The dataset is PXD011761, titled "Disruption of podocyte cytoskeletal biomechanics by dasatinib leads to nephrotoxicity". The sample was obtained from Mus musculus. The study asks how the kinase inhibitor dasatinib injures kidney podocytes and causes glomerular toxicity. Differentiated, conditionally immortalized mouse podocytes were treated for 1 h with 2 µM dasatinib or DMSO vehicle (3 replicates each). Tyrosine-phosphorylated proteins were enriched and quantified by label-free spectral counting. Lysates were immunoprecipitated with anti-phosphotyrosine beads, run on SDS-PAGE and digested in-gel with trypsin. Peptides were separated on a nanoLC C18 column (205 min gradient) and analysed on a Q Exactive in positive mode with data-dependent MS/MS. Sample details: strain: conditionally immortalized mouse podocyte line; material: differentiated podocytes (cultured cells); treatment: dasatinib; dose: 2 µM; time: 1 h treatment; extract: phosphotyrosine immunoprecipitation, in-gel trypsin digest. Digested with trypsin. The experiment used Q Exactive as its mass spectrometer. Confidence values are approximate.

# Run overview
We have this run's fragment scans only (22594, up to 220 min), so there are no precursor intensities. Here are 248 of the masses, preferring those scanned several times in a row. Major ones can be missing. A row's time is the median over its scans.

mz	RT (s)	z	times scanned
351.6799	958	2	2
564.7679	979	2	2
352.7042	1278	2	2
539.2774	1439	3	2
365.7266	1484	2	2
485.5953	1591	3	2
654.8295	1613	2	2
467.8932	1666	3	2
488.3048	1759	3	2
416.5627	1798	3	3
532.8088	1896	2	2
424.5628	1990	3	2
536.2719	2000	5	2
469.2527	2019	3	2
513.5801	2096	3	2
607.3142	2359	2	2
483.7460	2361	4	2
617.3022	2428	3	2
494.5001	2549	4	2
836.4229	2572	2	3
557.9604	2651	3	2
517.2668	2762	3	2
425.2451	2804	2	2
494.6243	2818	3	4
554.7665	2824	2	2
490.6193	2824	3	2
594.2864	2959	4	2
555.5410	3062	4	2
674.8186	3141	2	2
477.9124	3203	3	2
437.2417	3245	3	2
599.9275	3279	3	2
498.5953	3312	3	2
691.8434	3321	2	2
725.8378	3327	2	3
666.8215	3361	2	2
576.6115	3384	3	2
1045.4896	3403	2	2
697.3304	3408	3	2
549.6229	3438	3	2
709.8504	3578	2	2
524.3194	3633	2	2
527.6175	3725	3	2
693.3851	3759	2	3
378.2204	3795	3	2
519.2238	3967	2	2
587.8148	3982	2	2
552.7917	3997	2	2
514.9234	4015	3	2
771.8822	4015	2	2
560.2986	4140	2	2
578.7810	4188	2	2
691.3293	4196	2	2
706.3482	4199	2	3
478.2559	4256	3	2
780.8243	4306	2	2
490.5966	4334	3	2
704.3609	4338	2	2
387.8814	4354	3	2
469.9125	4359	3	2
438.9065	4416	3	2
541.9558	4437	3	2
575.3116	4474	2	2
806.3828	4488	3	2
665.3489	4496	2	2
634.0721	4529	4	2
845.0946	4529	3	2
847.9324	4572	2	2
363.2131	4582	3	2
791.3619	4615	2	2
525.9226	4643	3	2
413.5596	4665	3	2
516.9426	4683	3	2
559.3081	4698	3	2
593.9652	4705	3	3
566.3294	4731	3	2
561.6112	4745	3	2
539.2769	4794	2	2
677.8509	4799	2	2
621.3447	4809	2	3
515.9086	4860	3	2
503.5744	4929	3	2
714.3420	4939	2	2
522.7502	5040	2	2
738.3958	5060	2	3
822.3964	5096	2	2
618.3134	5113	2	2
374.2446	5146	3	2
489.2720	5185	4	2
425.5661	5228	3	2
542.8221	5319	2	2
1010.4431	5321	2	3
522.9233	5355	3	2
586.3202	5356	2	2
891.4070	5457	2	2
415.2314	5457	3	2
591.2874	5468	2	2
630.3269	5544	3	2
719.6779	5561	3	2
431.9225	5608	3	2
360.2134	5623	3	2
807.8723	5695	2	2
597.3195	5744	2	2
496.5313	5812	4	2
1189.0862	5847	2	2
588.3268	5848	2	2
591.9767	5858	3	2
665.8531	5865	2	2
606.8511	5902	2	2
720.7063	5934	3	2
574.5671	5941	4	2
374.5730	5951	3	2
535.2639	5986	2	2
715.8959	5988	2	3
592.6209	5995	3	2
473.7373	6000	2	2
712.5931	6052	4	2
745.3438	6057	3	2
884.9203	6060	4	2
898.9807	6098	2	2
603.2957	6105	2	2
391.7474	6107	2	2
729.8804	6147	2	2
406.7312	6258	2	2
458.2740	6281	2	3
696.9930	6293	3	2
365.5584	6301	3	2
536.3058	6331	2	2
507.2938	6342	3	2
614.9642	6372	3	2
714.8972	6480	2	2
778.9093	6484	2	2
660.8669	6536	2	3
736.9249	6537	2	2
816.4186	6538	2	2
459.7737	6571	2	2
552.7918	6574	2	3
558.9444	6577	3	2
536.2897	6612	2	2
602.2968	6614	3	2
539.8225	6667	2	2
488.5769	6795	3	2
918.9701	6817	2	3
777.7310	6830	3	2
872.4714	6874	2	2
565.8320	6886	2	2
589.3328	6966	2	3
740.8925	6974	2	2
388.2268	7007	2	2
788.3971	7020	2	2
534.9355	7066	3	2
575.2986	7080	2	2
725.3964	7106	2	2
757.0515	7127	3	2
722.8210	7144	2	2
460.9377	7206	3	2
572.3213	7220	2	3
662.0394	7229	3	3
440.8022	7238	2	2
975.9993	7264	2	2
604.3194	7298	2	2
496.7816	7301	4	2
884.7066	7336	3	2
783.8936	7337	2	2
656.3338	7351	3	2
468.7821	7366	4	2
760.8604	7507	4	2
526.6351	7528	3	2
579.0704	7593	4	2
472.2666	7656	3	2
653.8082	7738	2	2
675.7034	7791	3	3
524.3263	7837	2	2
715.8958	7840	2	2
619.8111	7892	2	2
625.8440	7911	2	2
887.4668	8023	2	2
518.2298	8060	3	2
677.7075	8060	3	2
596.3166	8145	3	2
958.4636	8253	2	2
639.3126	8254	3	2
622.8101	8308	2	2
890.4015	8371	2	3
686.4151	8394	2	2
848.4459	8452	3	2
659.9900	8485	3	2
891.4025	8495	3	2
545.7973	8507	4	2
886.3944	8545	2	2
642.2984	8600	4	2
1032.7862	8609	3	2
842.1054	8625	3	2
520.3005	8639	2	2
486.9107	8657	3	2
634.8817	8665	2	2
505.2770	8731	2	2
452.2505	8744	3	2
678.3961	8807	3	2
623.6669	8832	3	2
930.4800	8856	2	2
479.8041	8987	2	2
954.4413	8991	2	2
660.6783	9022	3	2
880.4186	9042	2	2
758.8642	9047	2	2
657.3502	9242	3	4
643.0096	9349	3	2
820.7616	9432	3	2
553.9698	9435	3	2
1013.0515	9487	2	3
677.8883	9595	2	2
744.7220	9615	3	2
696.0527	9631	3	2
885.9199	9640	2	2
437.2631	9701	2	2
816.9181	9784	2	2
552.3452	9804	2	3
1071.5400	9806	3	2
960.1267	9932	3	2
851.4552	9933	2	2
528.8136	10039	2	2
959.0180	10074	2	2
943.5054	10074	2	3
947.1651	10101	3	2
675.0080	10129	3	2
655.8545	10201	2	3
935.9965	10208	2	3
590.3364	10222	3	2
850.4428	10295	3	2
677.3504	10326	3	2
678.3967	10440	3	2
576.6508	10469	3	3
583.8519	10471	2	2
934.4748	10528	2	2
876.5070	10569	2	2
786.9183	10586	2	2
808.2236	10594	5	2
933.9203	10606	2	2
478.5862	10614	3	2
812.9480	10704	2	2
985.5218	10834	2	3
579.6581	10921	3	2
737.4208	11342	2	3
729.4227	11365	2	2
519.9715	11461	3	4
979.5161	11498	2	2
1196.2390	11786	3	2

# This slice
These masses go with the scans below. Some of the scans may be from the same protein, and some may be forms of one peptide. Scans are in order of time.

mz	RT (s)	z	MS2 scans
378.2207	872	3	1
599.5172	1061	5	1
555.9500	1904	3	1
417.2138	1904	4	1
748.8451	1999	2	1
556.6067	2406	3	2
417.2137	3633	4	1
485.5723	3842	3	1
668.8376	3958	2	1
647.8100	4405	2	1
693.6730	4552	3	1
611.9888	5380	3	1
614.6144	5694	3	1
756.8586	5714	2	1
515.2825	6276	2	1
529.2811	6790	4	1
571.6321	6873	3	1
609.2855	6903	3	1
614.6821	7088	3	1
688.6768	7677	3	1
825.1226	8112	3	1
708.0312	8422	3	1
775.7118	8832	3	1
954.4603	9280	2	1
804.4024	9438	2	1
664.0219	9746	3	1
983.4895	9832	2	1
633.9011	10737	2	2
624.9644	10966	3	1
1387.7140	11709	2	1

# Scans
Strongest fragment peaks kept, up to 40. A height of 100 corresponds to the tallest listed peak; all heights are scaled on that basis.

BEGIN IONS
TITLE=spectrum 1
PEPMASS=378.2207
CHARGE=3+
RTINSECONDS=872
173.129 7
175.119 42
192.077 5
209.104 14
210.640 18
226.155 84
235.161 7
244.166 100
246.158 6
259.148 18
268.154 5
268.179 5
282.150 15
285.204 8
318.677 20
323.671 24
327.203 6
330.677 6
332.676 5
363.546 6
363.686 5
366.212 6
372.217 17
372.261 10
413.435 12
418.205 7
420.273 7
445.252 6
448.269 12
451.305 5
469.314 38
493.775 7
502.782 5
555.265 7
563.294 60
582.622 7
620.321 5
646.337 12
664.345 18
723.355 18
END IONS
Marked peaks:
- 244.166: y2 +PK
- 372.261: y3 +K
- 469.314: y4 +P
- 235.161: y4(2+)
- 285.204: b2 +RK
- 448.269: b3 +Y
- 563.294: b4 +D
- 282.150: b4(2+)
- 664.345: b5 +T
- 332.676: b5(2+)
- 445.252: b7(2+) +PK
- 493.775: b8(2+) +P
- 226.155: y2-H2O
- 451.305: y4-H2O
- 268.179: b2-NH3
- 646.337: b5-H2O
- 323.671: b5-H2O(2+)
- 420.273: a3
- 372.217: precursor-H2O(3+)
- 327.203: int. TPK
Likeliest peptide: RKYDTPKPK, 0.99
From: Translocon-associated protein subunit beta (Ssr2, Q9CPW5)

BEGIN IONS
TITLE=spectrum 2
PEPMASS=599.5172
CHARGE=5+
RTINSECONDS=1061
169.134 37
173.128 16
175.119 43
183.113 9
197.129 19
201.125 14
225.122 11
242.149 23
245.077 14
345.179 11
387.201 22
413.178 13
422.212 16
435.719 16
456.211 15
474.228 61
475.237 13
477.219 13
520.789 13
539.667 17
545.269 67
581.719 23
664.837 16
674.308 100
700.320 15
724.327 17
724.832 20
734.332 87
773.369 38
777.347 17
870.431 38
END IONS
Marked peaks:
- 175.119: y1 +R
- 387.201: y3 +PD
- 545.269: y5 +AS
- 674.308: y6 +E
- 773.369: y7 +V
- 870.431: y8 +P
- 435.719: y8(2+)
- 345.179: b3 +ESK
- 474.228: b4 +E
- 456.211: b4-H2O
- 664.837: b12-H2O(2+)
- 169.134: int. PV-CO
- 197.129: int. PV
Likeliest peptide: ESKEPTQKPSPHPVKPLTAAPVEASPDR, 0.90
From: Rab11 family-interacting protein 5 (Rab11fip5, Q8R361)

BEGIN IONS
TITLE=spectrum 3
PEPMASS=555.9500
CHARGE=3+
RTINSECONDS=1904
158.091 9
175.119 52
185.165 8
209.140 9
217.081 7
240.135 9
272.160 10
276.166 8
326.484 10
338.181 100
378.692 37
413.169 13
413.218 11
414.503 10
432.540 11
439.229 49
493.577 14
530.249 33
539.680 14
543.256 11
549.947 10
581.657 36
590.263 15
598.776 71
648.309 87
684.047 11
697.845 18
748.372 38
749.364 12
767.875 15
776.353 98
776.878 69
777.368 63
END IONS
Marked peaks:
- 175.119: y1 +R
- 338.181: y2 +Y
- 439.229: y3 +T
- 530.249: y8(2+)
- 598.776: y9(2+) +H
- 648.309: y10(2+) +V
- 697.845: y11(2+) +V
- 748.372: y12(2+) +T
- 776.878: y13(2+) +G
- 272.160: b3 +LGT
- 158.091: y1-NH3
- 590.263: y9-NH3(2+)
- 767.875: y13-H2O(2+)
- 549.947: precursor-H2O(3+)
- 217.081: int. DT
Likeliest peptide: LGTVVHSDRFDTYR, 0.99
From: Cell migration-inducing and hyaluronan-binding protein (Cemip, Q8BI06)

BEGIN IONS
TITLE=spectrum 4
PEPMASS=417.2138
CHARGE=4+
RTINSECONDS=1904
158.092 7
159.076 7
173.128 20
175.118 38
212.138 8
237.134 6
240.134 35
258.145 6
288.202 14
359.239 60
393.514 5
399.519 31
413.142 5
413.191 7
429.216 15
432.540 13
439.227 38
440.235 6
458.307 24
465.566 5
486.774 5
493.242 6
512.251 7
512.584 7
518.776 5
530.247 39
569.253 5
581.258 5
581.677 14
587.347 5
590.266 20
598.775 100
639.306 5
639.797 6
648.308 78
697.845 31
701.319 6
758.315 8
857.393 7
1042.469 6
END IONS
Same neutral mass as scan 3, at another charge and at about the same time. Recurring here: that scan's y1, y3, y8(2+), y9(2+), y10(2+) and y11(2+).
Marked peaks:
- 175.118: y1 +R
- 439.227: y3 +TY
- 701.319: y5 +FD
- 429.216: y6(2+) +R
- 530.247: y8(2+) +SD
- 598.775: y9(2+) +H
- 399.519: y9(3+)
- 648.308: y10(2+) +V
- 432.540: y10(3+)
- 697.845: y11(2+) +V
- 465.566: y11(3+)
- 158.092: y1-NH3
- 1042.469: y8-NH3
- 590.266: y9-NH3(2+)
- 639.306: y10-H2O(2+)
- 639.797: y10-NH3(2+)
- 159.076: int. GT
- 237.134: int. VH
- 240.134: int. GTV-H2O
- 258.145: int. GTV
Likeliest peptide: LGTVVHSDRFDTYR, 0.99
From: Cell migration-inducing and hyaluronan-binding protein (Cemip, Q8BI06)

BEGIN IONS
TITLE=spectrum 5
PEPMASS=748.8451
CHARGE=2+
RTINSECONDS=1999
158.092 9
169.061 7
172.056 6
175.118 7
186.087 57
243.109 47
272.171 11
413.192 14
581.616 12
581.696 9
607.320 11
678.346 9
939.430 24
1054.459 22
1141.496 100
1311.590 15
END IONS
Marked peaks:
- 175.118: y1 +R
- 272.171: y2 +P
- 607.320: y5 +TAY
- 678.346: y6 +A
- 939.430: y8 +C(+57.02)T
- 1054.459: y9 +D
- 1141.496: y10 +S
- 1311.590: y12 +GI
- 186.087: b2 +NA
- 243.109: b3 +G
- 169.061: b2-NH3
- 158.092: a2
Likeliest peptide: NAGISDC(+57.02)TATAYPR, 0.99
From: Cell migration-inducing and hyaluronan-binding protein (Cemip, Q8BI06)

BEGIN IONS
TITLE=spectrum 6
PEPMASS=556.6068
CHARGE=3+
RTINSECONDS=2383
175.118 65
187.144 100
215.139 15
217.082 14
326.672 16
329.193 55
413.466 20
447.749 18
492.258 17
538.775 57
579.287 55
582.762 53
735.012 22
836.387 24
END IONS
Marked peaks:
- 175.118: y1 +R
- 329.193: y3 +PG
- 492.258: y4 +Y
- 579.287: y5 +S
- 836.387: y7 +EQ
- 215.139: b2 +TL
- 187.144: a2
Likeliest peptide: TLQM(+15.99)DKVEQSYPGR, 0.90
From: Cell migration-inducing and hyaluronan-binding protein (Cemip, Q8BI06)

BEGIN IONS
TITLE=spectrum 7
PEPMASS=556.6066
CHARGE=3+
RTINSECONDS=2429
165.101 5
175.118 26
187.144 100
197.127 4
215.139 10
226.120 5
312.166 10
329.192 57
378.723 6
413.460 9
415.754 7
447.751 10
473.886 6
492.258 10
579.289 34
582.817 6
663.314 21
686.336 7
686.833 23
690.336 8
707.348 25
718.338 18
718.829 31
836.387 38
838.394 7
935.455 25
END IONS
Same precursor as scan 6. Recurring here: that scan's b2, y1, y3, y4, y5 and y7.
Marked peaks:
- 175.118: y1 +R
- 329.192: y3 +PG
- 165.101: y3(2+)
- 492.258: y4 +Y
- 579.289: y5 +S
- 707.348: y6 +Q
- 836.387: y7 +E
- 935.455: y8 +V
- 663.314: y11(2+) +M(+15.99)DK
- 215.139: b2 +TL
- 718.829: b12(2+)
- 312.166: y3-NH3
- 718.338: y12-H2O(2+)
- 197.127: b2-H2O
- 187.144: a2
Likeliest peptide: TLQM(+15.99)DKVEQSYPGR, 0.99
From: Cell migration-inducing and hyaluronan-binding protein (Cemip, Q8BI06)

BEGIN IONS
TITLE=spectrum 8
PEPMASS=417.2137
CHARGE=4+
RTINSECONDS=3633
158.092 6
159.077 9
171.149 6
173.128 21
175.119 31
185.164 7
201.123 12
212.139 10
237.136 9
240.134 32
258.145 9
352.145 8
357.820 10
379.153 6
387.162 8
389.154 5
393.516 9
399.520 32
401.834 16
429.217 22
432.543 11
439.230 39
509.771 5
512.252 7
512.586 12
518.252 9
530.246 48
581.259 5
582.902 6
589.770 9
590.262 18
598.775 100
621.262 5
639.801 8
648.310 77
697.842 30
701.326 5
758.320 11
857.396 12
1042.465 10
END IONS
The same precursor as scan 4, but 29 min later. Recurring here: that scan's y5, y6(2+), y8(2+), y9(2+), y9(3+), y10(2+), y10(3+) and y11(2+).
Marked peaks:
- 175.119: y1 +R
- 439.230: y3 +TY
- 701.326: y5 +FD
- 429.217: y6(2+) +R
- 530.246: y8(2+) +SD
- 598.775: y9(2+) +H
- 399.520: y9(3+)
- 648.310: y10(2+) +V
- 432.543: y10(3+)
- 697.842: y11(2+) +V
- 518.252: y13(3+) +GT
- 158.092: y1-NH3
- 1042.465: y8-NH3
- 589.770: y9-H2O(2+)
- 590.262: y9-NH3(2+)
- 639.801: y10-NH3(2+)
- 159.077: int. GT
- 173.128: int. TV-CO
- 201.123: int. TV
- 237.136: int. VH
- 240.134: int. GTV-H2O
- 258.145: int. GTV
Likeliest peptide: LGTVVHSDRFDTYR, 0.99
From: Cell migration-inducing and hyaluronan-binding protein (Cemip, Q8BI06)

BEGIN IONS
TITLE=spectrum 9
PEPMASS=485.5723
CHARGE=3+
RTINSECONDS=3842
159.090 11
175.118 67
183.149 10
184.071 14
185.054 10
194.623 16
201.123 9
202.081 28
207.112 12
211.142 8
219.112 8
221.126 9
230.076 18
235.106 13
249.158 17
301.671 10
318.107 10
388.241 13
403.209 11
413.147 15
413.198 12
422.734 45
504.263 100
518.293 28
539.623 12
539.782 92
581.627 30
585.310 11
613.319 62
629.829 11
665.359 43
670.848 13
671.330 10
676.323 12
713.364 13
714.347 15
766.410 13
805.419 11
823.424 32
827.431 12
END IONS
Marked peaks:
- 175.118: y1 +R
- 388.241: y3 +GR
- 194.623: y3(2+)
- 301.671: y5(2+) +VD
- 422.734: y7(2+) +IE
- 504.263: y8(2+) +Y
- 539.782: y9(2+) +A
- 613.319: y10(2+) +F
- 230.076: b2 +ND
- 585.310: y5-NH3
- 713.364: y6-H2O
- 714.347: y6-NH3
- 827.431: y7-NH3
- 202.081: a2
- 207.112: int. AY-CO
- 219.112: int. FA
- 235.106: int. AY
Likeliest peptide: NDFAYIEVDGRR, 0.99
From: Cell migration-inducing and hyaluronan-binding protein (Cemip, Q8BI06)

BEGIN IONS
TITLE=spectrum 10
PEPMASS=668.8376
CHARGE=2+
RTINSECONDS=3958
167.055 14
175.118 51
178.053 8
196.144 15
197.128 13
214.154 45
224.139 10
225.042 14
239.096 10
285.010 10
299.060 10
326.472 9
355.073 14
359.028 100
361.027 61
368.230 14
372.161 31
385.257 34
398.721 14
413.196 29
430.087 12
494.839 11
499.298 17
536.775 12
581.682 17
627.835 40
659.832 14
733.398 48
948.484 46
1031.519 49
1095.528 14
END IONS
Marked peaks:
- 175.118: y1 +R
- 385.257: y3 +PL
- 499.298: y4 +N
- 733.398: y6 +SF
- 948.484: y8 +NT
- 1095.528: y9 +M(+15.99)
- 368.230: y3-NH3
- 1031.519: y9-CH4SO
- 224.139: b2-H2O
- 372.161: b3-NH3
- 214.154: a2
- 659.832: precursor-H2O(2+)
Likeliest peptide: QIM(+15.99)NTSFNPLR, 0.99
From: Lipase maturation factor 1 (Lmf1, Q3U3R4)

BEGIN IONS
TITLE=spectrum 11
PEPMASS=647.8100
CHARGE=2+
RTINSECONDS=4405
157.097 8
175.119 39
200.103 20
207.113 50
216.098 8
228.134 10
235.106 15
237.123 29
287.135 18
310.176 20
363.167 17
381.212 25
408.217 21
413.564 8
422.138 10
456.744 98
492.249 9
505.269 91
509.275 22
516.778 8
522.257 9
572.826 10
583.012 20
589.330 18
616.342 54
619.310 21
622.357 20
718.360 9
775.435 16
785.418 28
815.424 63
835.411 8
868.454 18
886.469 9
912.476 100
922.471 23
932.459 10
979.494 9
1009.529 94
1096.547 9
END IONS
Marked peaks:
- 310.176: y2 +YK
- 381.212: y3 +A
- 509.275: y4 +Q
- 622.357: y5 +I
- 785.418: y6 +Y
- 932.459: y7 +M(+15.99)
- 235.106: b2 +YA
- 363.167: b3 +Q
- 492.249: y4-NH3
- 868.454: y7-CH4SO
- 207.113: a2
Likeliest peptide: YAQM(+15.99)YIQAYK, 0.99
From: Cell migration-inducing and hyaluronan-binding protein (Cemip, Q8BI06)
Likely also present: AGASPPPVSELDR/2 at m/z 648.33, with y1 175.119, b3 200.103, b4 287.135, y7 815.424, y8 912.476, y9 1009.529

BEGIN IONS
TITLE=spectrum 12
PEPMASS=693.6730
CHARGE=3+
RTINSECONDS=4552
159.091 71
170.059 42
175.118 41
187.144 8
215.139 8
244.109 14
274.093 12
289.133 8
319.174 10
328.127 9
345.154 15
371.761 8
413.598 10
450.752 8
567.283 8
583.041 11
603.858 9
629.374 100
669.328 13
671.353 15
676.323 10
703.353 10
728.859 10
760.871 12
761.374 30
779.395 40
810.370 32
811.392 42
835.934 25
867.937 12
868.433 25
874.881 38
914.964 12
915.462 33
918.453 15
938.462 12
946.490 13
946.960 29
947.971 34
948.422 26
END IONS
Marked peaks:
- 175.118: y1 +R
- 629.374: y5
- 450.752: y7(2+) +RD
- 703.353: y11(2+)
- 760.871: y12(2+) +D
- 811.392: y13(2+) +T
- 867.937: y14(2+) +L
- 918.453: y15(2+) +T
- 946.960: y16(2+) +G
- 244.109: b2 +WG
- 345.154: b3 +T
- 671.353: y11-CH4SO(2+)
- 779.395: y13-CH4SO(2+)
- 835.934: y14-CH4SO(2+)
- 914.964: y16-CH4SO(2+)
- 938.462: y16-NH3(2+)
- 187.144: int. TL-CO
- 215.139: int. TL
- 159.091: immonium W
Likeliest peptide: WGTLTDC(+57.02)VVM(+15.99)RDPQTKR, 0.99
From: Heterogeneous nuclear ribonucleoprotein A3 (Hnrnpa3, Q8BG05)

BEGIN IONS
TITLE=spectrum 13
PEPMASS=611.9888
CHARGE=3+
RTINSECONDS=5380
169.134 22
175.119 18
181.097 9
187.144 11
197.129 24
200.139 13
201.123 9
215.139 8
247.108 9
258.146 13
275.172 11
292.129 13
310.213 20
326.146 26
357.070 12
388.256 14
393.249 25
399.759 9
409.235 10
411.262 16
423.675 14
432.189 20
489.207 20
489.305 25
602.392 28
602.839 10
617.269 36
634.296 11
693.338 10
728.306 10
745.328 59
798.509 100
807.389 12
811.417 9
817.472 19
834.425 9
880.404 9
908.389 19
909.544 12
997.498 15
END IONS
Marked peaks:
- 275.172: y2 +QK
- 388.256: y3 +L
- 489.305: y4 +T
- 602.392: y5 +I
- 798.509: y7 +PV
- 399.759: y7(2+)
- 326.146: b3 +STH
- 489.207: b4 +Y
- 617.269: b5 +Q
- 745.328: b6 +Q
- 908.389: b7 +Y
- 258.146: y2-NH3
- 909.544: y8-NH3
- 728.306: b6-NH3
- 169.134: int. PV-CO
- 187.144: int. IT-CO
- 197.129: int. PV
- 215.139: int. IT
- 292.129: int. YQ
- 310.213: int. PVI
- 411.262: int. PVIT
Likeliest peptide: STHYQQYQPVITLQK, 0.99
From: Cell migration-inducing and hyaluronan-binding protein (Cemip, Q8BI06)

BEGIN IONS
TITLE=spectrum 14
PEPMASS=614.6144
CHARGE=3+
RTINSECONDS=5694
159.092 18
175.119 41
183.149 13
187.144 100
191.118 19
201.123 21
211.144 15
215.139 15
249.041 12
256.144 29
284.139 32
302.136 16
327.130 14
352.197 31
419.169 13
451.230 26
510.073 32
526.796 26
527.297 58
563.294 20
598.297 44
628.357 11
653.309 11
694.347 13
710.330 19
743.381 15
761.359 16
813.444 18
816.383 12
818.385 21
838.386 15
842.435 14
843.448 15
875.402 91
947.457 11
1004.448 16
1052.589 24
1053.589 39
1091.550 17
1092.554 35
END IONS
Marked peaks:
- 175.119: y1 +R
- 451.230: y3 +FE
- 598.297: y4 +F
- 761.359: y5 +Y
- 818.385: y6 +G
- 875.402: y7 +G
- 1004.448: y8 +E
- 215.139: b2 +TL
- 352.197: b3 +H
- 563.294: b6 +PGG
- 710.330: b7 +M(+15.99)
- 838.386: b8 +Q
- 187.144: a2
Likeliest peptide: TLHPGGM(+15.99)QEGGYFFER, 0.99
From: Cell migration-inducing and hyaluronan-binding protein (Cemip, Q8BI06)

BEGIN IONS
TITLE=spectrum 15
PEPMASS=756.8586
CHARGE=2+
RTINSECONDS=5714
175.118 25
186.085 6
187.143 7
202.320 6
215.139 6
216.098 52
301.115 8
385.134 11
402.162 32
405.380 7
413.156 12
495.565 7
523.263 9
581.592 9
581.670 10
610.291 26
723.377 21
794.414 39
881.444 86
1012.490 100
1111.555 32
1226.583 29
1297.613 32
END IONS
Marked peaks:
- 175.118: y1 +R
- 523.263: y4 +QGY
- 610.291: y5 +S
- 723.377: y6 +L
- 794.414: y7 +A
- 881.444: y8 +S
- 1012.490: y9 +M
- 1111.555: y10 +V
- 1226.583: y11 +D
- 1297.613: y12 +A
- 216.098: b2 +TN
- 402.162: b4 +AD
- 385.134: b4-NH3
- 186.085: int. NA
- 301.115: int. NAD
Likeliest peptide: TNADVMSALSQGYR, 0.99
From: Tyrosine-protein kinase Lyn (Lyn, P25911)

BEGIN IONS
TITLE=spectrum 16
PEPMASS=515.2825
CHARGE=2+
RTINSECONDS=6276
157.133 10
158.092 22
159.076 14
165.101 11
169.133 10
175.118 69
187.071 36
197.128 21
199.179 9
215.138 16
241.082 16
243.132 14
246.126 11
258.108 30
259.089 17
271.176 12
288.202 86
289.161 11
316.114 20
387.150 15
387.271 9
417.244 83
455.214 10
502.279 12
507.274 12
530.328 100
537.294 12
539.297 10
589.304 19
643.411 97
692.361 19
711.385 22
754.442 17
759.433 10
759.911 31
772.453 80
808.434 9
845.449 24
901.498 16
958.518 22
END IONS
Marked peaks:
- 175.118: y1 +R
- 288.202: y2 +L
- 417.244: y3 +E
- 530.328: y4 +I
- 643.411: y5 +L
- 772.453: y6 +E
- 901.498: y7 +E
- 958.518: y8 +G
- 258.108: b3 +AGE
- 387.150: b4 +E
- 158.092: y1-NH3
- 271.176: y2-NH3
- 754.442: y6-H2O
- 159.076: int. GE-CO
- 187.071: int. GE
- 215.138: int. EL-CO
- 241.082: int. EE-H2O
- 243.132: int. EL
- 259.089: int. EE
- 316.114: int. GEE
Likeliest peptide: AGEELIELR, 0.99
From: MISP family member 3 (Misp3, A0A087WQ89)

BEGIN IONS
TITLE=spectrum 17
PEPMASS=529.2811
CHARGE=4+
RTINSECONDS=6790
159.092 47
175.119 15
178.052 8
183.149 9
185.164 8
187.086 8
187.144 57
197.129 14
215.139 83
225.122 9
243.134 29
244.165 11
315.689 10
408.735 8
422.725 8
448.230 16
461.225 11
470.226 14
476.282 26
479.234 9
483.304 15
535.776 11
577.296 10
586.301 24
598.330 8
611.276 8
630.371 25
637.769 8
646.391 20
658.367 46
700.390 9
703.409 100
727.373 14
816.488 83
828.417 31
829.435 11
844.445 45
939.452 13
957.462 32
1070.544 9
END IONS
Marked peaks:
- 483.304: y4
- 598.330: y5 +D
- 727.373: y6 +E
- 828.417: y7 +T
- 957.462: y8 +E
- 479.234: y8(2+)
- 1070.544: y9 +L
- 535.776: y9(2+)
- 586.301: y10(2+) +T
- 448.230: b4
- 658.367: b6 +PI
- 844.445: b7 +W
- 422.725: b7(2+)
- 939.452: y8-H2O
- 470.226: y8-H2O(2+)
- 577.296: y10-H2O(2+)
- 630.371: a6
- 187.144: int. TL-CO
- 197.129: int. TL-H2O
- 215.139: int. TL
- 225.122: int. LE-H2O
- 243.134: int. LE
- 159.092: immonium W
Likeliest peptide: GSFRPIWVTLETEDHKAK, 0.99
From: Cell migration-inducing and hyaluronan-binding protein (Cemip, Q8BI06)

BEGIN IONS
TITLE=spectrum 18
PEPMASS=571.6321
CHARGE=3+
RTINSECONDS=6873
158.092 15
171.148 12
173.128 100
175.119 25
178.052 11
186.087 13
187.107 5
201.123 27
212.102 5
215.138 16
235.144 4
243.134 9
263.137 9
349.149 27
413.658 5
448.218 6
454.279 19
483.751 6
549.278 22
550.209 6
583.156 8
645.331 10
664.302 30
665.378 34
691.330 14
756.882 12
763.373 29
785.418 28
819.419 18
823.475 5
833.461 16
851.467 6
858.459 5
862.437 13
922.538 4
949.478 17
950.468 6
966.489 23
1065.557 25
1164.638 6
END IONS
Marked peaks:
- 691.330: y7
- 819.419: y8 +K
- 966.489: y9 +F
- 483.751: y9(2+)
- 1065.557: y10 +V
- 1164.638: y11 +V
- 756.882: y14(2+) +NAY
- 201.123: b2 +SI
- 949.478: y9-NH3
- 173.128: a2
- 349.149: int. NAY
- 448.218: int. NAYV
Likeliest peptide: SINAYVVFKDESAAAK, 0.90
From: RNA-binding protein 34 (Rbm34, Q8C5L7)

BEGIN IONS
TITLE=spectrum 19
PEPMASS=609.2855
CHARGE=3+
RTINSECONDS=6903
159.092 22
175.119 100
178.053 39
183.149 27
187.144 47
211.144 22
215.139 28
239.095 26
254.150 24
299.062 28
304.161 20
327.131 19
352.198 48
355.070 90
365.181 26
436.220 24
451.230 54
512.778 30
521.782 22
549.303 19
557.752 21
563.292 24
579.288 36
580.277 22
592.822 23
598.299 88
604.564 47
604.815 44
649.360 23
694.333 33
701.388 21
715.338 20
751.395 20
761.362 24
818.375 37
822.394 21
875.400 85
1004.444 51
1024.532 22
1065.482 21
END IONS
Compared with scan 14, this peptide measures about 15.99 Da lighter. Recurring here: scan 14's b6, y1, y3, y4, y5, y6, y7 and y8. Shifted by that mass: scan 14's b7 to 694.333, b8 to 822.394.
Marked peaks:
- 175.119: y1 +R
- 304.161: y2 +E
- 451.230: y3 +F
- 598.299: y4 +F
- 761.362: y5 +Y
- 818.375: y6 +G
- 875.400: y7 +G
- 1004.444: y8 +E
- 215.139: b2 +TL
- 352.198: b3 +H
- 563.292: b6 +PGG
- 694.333: b7 +M
- 822.394: b8 +Q
- 1065.482: b11 +EGG
- 557.752: y9-H2O(2+)
- 187.144: a2
Likeliest peptide: TLHPGGMQEGGYFFER, 0.90
From: Cell migration-inducing and hyaluronan-binding protein (Cemip, Q8BI06)

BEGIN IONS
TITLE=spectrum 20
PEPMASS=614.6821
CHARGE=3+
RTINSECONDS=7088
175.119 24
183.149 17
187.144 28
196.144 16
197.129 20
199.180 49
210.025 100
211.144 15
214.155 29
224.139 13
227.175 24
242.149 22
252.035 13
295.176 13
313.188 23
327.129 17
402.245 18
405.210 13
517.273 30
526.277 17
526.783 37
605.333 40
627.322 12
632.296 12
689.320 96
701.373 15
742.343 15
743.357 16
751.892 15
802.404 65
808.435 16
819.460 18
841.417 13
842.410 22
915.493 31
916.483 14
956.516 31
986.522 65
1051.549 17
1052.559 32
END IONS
Marked peaks:
- 405.210: y5
- 819.460: y9
- 956.516: y10 +H
- 701.373: y15(2+)
- 751.892: y16(2+) +T
- 808.435: y17(2+) +L
- 227.175: b2 +LL
- 605.333: y13-H2O(2+)
- 199.180: a2
Likeliest peptide: LLLTSSATVHSITISGGGK, 0.90
From: Cell migration-inducing and hyaluronan-binding protein (Cemip, Q8BI06)

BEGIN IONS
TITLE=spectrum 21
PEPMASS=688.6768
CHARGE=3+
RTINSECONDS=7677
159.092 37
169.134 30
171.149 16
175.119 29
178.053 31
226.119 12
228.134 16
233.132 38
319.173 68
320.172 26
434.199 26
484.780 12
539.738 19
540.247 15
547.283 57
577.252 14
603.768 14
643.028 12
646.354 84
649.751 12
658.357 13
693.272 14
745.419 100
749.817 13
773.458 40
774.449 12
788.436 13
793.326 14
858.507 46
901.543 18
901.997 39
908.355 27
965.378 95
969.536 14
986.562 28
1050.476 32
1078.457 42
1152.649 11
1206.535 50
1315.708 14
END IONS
Marked peaks:
- 175.119: y1 +R
- 319.173: y3 +GS
- 434.199: y4 +D
- 547.283: y5 +I
- 646.354: y6 +V
- 745.419: y7 +V
- 858.507: y8 +I
- 986.562: y9 +Q
- 320.172: b2 +RY
- 577.252: b4 +PC(+57.02)
- 793.326: b6 +SE
- 908.355: b7 +D
- 965.378: b8 +G
- 1078.457: b9 +I
- 539.738: b9(2+)
- 1206.535: b10 +Q
- 603.768: b10(2+)
- 969.536: y9-NH3
- 484.780: y9-H2O(2+)
Likeliest peptide: RYPC(+57.02)SEDGIQIVVIDGSR, 0.99
From: Cell migration-inducing and hyaluronan-binding protein (Cemip, Q8BI06)

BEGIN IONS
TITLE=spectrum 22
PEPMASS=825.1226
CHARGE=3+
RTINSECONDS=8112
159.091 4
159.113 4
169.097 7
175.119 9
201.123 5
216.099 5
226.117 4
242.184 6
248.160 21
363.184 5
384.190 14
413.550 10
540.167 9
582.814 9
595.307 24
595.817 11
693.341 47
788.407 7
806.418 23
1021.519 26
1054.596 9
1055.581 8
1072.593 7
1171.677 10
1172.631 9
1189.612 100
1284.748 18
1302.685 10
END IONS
Marked peaks:
- 248.160: y2 +TK
- 363.184: y3 +D
- 693.341: y7
- 806.418: y8 +L
- 1021.519: y10 +SQ
- 1189.612: y12 +PA
- 595.307: y12(2+)
- 1302.685: y13 +L
- 242.184: b2 +LK
- 1072.593: b11
- 1171.677: b12 +V
- 1284.748: b13 +L
- 788.407: y8-H2O
- 1054.596: b11-H2O
- 1055.581: b11-NH3
- 169.097: int. PA
- 201.123: int. TV
- 216.099: int. QS
- 384.190: int. PASQ
Likeliest peptide: LKTVTSGGIQSVLPASQLGSSVDTK, 0.90
From: Rab11 family-interacting protein 5 (Rab11fip5, Q8R361)

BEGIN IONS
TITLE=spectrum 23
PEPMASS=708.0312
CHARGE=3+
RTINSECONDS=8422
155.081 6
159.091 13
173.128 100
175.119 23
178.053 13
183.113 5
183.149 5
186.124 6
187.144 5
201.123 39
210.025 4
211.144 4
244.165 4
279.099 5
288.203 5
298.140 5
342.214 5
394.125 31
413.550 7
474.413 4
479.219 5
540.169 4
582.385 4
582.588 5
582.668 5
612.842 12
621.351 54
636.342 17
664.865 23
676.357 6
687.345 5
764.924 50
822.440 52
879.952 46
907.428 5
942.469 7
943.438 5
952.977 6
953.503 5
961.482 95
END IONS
Marked peaks:
- 175.119: y1 +R
- 621.351: y12(2+)
- 664.865: y13(2+) +S
- 764.924: y15(2+) +IS
- 822.440: y16(2+) +D
- 879.952: y17(2+) +D
- 961.482: y18(2+) +Y
- 201.123: b2 +SI
- 479.219: b4 +YD
- 612.842: y12-NH3(2+)
- 952.977: y18-NH3(2+)
- 183.113: b2-H2O
- 173.128: a2
- 155.081: int. PG
- 183.149: int. PL-CO
- 211.144: int. PL
- 279.099: int. YD
- 394.125: int. YDD
Likeliest peptide: SIYDDISSPGLGSTPLTSRR, 0.90
From: Nucleoporin NUP35 (Nup35, Q8R4R6)

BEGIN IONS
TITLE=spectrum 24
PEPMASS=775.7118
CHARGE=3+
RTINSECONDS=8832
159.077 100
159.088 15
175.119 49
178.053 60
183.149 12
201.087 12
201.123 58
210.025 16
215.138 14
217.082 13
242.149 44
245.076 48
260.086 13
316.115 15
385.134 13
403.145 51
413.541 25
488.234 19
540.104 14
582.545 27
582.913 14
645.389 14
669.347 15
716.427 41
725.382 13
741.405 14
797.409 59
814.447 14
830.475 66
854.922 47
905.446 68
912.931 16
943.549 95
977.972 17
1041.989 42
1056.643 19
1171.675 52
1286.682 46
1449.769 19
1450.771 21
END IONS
Marked peaks:
- 645.389: y5
- 716.427: y6 +A
- 830.475: y7 +N
- 943.549: y8 +L
- 1056.643: y9 +I
- 1171.675: y10 +D
- 1286.682: y11 +D
- 1449.769: y12 +Y
- 725.382: y12(2+)
- 797.409: y14(2+) +GS
- 854.922: y15(2+) +D
- 905.446: y16(2+) +T
- 159.077: b2 +SA
- 403.145: b4 +ED
- 385.134: b4-H2O
- 201.087: int. AE
- 215.138: int. LT
- 217.082: int. TD
- 242.149: int. QL
- 245.076: int. ED
- 260.086: int. DGS
- 316.115: int. AED
- 1450.771: y12 M+1
Likeliest peptide: SAEDLTDGSYDDILNAEQLKK, 0.90
From: Armadillo repeat-containing protein 10 (Armc10, Q9D0L7)

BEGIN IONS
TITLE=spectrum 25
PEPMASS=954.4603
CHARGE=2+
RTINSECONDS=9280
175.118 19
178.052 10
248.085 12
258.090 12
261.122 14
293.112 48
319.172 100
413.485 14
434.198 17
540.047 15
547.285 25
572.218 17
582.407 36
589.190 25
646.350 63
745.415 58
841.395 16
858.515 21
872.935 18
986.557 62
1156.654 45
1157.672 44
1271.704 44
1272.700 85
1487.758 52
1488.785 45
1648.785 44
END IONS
Relative to scan 21, this peptide measures about 156.10 Da lighter. Shared peaks include scan 21's y1, y3, y4, y5, y6, y7, y8 and y9.
Marked peaks:
- 175.118: y1 +R
- 319.172: y3 +GS
- 434.198: y4 +D
- 547.285: y5 +I
- 646.350: y6 +V
- 745.415: y7 +V
- 858.515: y8 +I
- 986.557: y9 +Q
- 1156.654: y11 +GI
- 1271.704: y12 +D
- 1487.758: y14 +SE
- 872.935: y16(2+) +PC(+57.02)
- 261.122: b2 +YP
- 258.090: int. PC(+57.02)
- 589.190: int. PC(+57.02)SED
Likeliest peptide: YPC(+57.02)SEDGIQIVVIDGSR, 0.99
From: Cell migration-inducing and hyaluronan-binding protein (Cemip, Q8BI06)

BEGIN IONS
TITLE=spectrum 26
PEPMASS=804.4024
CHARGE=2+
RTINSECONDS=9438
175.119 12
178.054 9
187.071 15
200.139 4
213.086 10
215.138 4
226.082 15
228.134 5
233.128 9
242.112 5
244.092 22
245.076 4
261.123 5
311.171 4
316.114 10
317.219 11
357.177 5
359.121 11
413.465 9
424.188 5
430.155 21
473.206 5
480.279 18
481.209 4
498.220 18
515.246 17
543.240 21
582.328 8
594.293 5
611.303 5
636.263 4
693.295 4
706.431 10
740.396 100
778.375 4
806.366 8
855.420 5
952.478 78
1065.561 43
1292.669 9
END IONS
Marked peaks:
- 317.219: y3 +GLK
- 480.279: y4 +Y
- 740.396: y6 +PY
- 855.420: y7 +D
- 952.478: y8 +P
- 1065.561: y9 +L
- 187.071: b2 +AD
- 316.114: b3 +E
- 430.155: b4 +N
- 543.240: b5 +I
- 515.246: a5
- 200.139: int. NI-CO
- 213.086: int. PD
- 226.082: int. EN-H2O
- 228.134: int. NI
- 233.128: int. PY-CO
- 244.092: int. EN
- 245.076: int. DE
- 261.123: int. PY
- 357.177: int. ENI
- 359.121: int. DEN
- 424.188: int. PYY
- 473.206: int. PDPY
- 481.209: int. PYYG
- 594.293: int. PYYGL
- 636.263: int. PDPYY
Likeliest peptide: ADENILPDPYYGLK, 0.99
From: Cell migration-inducing and hyaluronan-binding protein (Cemip, Q8BI06)

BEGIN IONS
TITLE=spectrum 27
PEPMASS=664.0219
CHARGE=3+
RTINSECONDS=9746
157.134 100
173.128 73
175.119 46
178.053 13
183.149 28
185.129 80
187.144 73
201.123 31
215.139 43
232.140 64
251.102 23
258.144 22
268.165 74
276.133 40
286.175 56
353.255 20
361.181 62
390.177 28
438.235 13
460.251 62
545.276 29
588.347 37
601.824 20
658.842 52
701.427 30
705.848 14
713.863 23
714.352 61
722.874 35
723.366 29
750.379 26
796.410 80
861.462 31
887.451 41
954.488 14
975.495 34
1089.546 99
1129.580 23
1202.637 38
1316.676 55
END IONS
Marked peaks:
- 175.119: y1 +R
- 232.140: y2 +G
- 361.181: y3 +E
- 460.251: y4 +V
- 588.347: y5 +K
- 701.427: y6 +L
- 861.462: y7 +C(+57.02)
- 975.495: y8 +N
- 1089.546: y9 +N
- 545.276: y9(2+)
- 1202.637: y10 +I
- 601.824: y10(2+)
- 1316.676: y11 +N
- 658.842: y11(2+)
- 722.874: y12(2+) +Q
- 796.410: y13(2+) +F
- 185.129: b2 +AL
- 286.175: b3 +T
- 1129.580: b10
- 713.863: y12-H2O(2+)
- 714.352: y12-NH3(2+)
- 268.165: b3-H2O
- 157.134: a2
- 187.144: int. LT-CO
- 215.139: int. LT
- 276.133: int. FQ
- 390.177: int. FQN
Likeliest peptide: ALTLFQNINNC(+57.02)LKVEGR, 0.99
From: Armadillo repeat-containing protein 10 (Armc10, Q9D0L7)

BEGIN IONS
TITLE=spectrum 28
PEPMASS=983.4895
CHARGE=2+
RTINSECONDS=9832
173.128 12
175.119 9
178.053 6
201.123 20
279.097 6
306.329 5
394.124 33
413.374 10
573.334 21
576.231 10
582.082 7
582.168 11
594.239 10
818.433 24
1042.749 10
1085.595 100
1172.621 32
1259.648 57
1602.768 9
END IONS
Marked peaks:
- 175.119: y1 +R
- 573.334: y5
- 818.433: y8 +GST
- 1085.595: y11 +PGL
- 1172.621: y12 +S
- 1259.648: y13 +S
- 201.123: b2 +SI
- 594.239: b5 +YDD
- 576.231: b5-H2O
- 173.128: a2
- 279.097: int. YD
- 394.124: int. YDD
Likeliest peptide: SIYDDISSPGLGSTPLTSR, 0.99
From: Nucleoporin NUP35 (Nup35, Q8R4R6)

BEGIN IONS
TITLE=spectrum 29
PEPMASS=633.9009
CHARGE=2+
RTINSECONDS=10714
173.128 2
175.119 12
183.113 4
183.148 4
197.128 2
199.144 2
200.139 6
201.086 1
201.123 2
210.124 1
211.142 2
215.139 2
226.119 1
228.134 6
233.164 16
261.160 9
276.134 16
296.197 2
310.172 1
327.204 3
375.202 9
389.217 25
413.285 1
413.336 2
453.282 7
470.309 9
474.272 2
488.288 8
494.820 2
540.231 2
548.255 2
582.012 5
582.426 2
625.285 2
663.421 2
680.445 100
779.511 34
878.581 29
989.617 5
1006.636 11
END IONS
Marked peaks:
- 175.119: y1 +R
- 470.309: y4 +PVV
- 680.445: y6 +PI
- 779.511: y7 +V
- 878.581: y8 +V
- 1006.636: y9 +Q
- 261.160: b2 +IF
- 389.217: b3 +Q
- 488.288: b4 +V
- 453.282: y4-NH3
- 663.421: y6-NH3
- 989.617: y9-NH3
- 233.164: a2
- 183.148: int. PI-CO
- 197.128: int. VP
- 199.144: int. VV
- 200.139: int. QV-CO
- 211.142: int. PI
- 228.134: int. QV
- 276.134: int. FQ
- 296.197: int. VVP
- 327.204: int. QVV
- 375.202: int. FQV
- 474.272: int. FQVV
Likeliest peptide: IFQVVPIPVVR, 0.99
From: Cell migration-inducing and hyaluronan-binding protein (Cemip, Q8BI06)

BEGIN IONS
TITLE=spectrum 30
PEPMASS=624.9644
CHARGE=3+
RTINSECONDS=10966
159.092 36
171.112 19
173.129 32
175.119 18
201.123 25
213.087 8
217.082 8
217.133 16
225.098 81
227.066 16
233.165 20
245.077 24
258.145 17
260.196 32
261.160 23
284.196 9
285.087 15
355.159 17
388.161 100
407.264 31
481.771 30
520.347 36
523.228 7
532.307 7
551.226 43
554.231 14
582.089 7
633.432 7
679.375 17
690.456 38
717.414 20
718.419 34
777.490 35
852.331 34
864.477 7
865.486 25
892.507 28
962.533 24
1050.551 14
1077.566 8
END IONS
Marked peaks:
- 260.196: y2 +LK
- 407.264: y3 +F
- 520.347: y4 +L
- 633.432: y5 +L
- 690.456: y6 +G
- 777.490: y7 +S
- 892.507: y8 +D
- 225.098: b2 +SH
- 388.161: b3 +Y
- 551.226: b4 +Y
- 852.331: b6 +WD
- 523.228: a4
- 171.112: int. GL
- 217.082: int. DE-CO
- 227.066: int. DE-H2O
- 233.165: int. LF-CO
- 245.077: int. DE
- 258.145: int. SGL
- 261.160: int. LF
- 284.196: int. GLL
- 159.092: immonium W
Likeliest peptide: SHYYWDEDSGLLFLK, 0.99
From: Cell migration-inducing and hyaluronan-binding protein (Cemip, Q8BI06)

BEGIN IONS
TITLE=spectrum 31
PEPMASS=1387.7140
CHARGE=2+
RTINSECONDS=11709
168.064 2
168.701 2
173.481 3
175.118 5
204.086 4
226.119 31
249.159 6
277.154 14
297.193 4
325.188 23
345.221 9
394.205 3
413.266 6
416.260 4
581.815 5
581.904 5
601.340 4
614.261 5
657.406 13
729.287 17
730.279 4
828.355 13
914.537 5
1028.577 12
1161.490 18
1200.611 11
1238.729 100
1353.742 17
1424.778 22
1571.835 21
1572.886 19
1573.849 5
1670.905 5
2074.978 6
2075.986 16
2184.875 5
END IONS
Marked peaks:
- 175.118: y1 +R
- 345.221: y3 +GL
- 416.260: y4 +A
- 657.406: y6 +QL
- 914.537: y9 +SAV
- 1028.577: y10 +N
- 1238.729: y12 +PL
- 1353.742: y13 +D
- 1424.778: y14 +A
- 1571.835: y15 +F
- 1670.905: y16 +V
- 2074.978: y19 +C(+57.02)ED
- 277.154: b2 +IY
- 601.340: b5 +VPQ
- 249.159: a2
- 226.119: int. PQ
- 325.188: int. VPQ
- 614.261: int. PQVC(+57.02)E
- 729.287: int. PQVC(+57.02)ED
Likeliest peptide: IYVPQVC(+57.02)EDVFADPLNSAVQLAGLR, 0.99
From: Armadillo repeat-containing protein 10 (Armc10, Q9D0L7)

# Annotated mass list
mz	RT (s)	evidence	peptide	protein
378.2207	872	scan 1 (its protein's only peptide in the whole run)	RKYDTPKPK	Ssr2 (rests on one peptide)
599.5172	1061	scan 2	ESKEPTQKPSPHPVKPLTAAPVEASPDR	Rab11fip5
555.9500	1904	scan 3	LGTVVHSDRFDTYR	Cemip
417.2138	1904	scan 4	LGTVVHSDRFDTYR	Cemip
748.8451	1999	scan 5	NAGISDC(+57.02)TATAYPR	Cemip
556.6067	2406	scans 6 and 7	TLQM(+15.99)DKVEQSYPGR	Cemip
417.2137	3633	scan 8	LGTVVHSDRFDTYR	Cemip
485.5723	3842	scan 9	NDFAYIEVDGRR	Cemip
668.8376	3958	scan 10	QIM(+15.99)NTSFNPLR	Lmf1
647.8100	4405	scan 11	YAQM(+15.99)YIQAYK	Cemip
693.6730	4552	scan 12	WGTLTDC(+57.02)VVM(+15.99)RDPQTKR	Hnrnpa3
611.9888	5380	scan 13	STHYQQYQPVITLQK	Cemip
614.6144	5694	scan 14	TLHPGGM(+15.99)QEGGYFFER	Cemip
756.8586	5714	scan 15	TNADVMSALSQGYR	Lyn
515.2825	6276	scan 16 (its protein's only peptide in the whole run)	AGEELIELR	Misp3 (rests on one peptide)
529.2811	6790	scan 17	GSFRPIWVTLETEDHKAK	Cemip
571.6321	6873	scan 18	SINAYVVFKDESAAAK	Rbm34
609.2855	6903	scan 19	TLHPGGMQEGGYFFER	Cemip
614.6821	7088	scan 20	LLLTSSATVHSITISGGGK	Cemip
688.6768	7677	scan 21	RYPC(+57.02)SEDGIQIVVIDGSR	Cemip
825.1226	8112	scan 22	LKTVTSGGIQSVLPASQLGSSVDTK	Rab11fip5
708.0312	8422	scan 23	SIYDDISSPGLGSTPLTSRR	Nup35
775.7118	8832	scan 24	SAEDLTDGSYDDILNAEQLKK	Armc10
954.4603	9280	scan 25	YPC(+57.02)SEDGIQIVVIDGSR	Cemip
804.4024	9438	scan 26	ADENILPDPYYGLK	Cemip
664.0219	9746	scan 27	ALTLFQNINNC(+57.02)LKVEGR	Armc10
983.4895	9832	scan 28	SIYDDISSPGLGSTPLTSR	Nup35
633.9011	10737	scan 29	IFQVVPIPVVR	Cemip
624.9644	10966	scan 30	SHYYWDEDSGLLFLK	Cemip
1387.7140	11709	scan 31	IYVPQVC(+57.02)EDVFADPLNSAVQLAGLR	Armc10

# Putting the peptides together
- Scans 2 and 22: 2 peptides of Rab11 family-interacting protein 5 (Rab11fip5, Q8R361). These scans cover residues 506-533 and 551-575 of its 645 residues.
- Scans 3, 4, 5, 6, 7, 8, 9, 11, 13, 14, 17, 19, 20, 21, 25, 26, 29 and 30: 14 peptides of Cell migration-inducing and hyaluronan-binding protein (Cemip, Q8BI06). These scans cover residues 64-82, 128-141, 167-182, 198-211, 1001-1010, 1037-1051, 1113-1141, 1171-1184, 1227-1255 and 1329-1357 of its 1361 residues.
- Scans 23 and 28: 2 peptides of Nucleoporin NUP35 (Nup35, Q8R4R6). These scans cover residues 93-112 of its 325 residues.
- Scans 24, 27 and 31: 3 peptides of Armadillo repeat-containing protein 10 (Armc10, Q9D0L7). These scans cover residues 43-63, 140-164 and 243-259 of its 306 residues.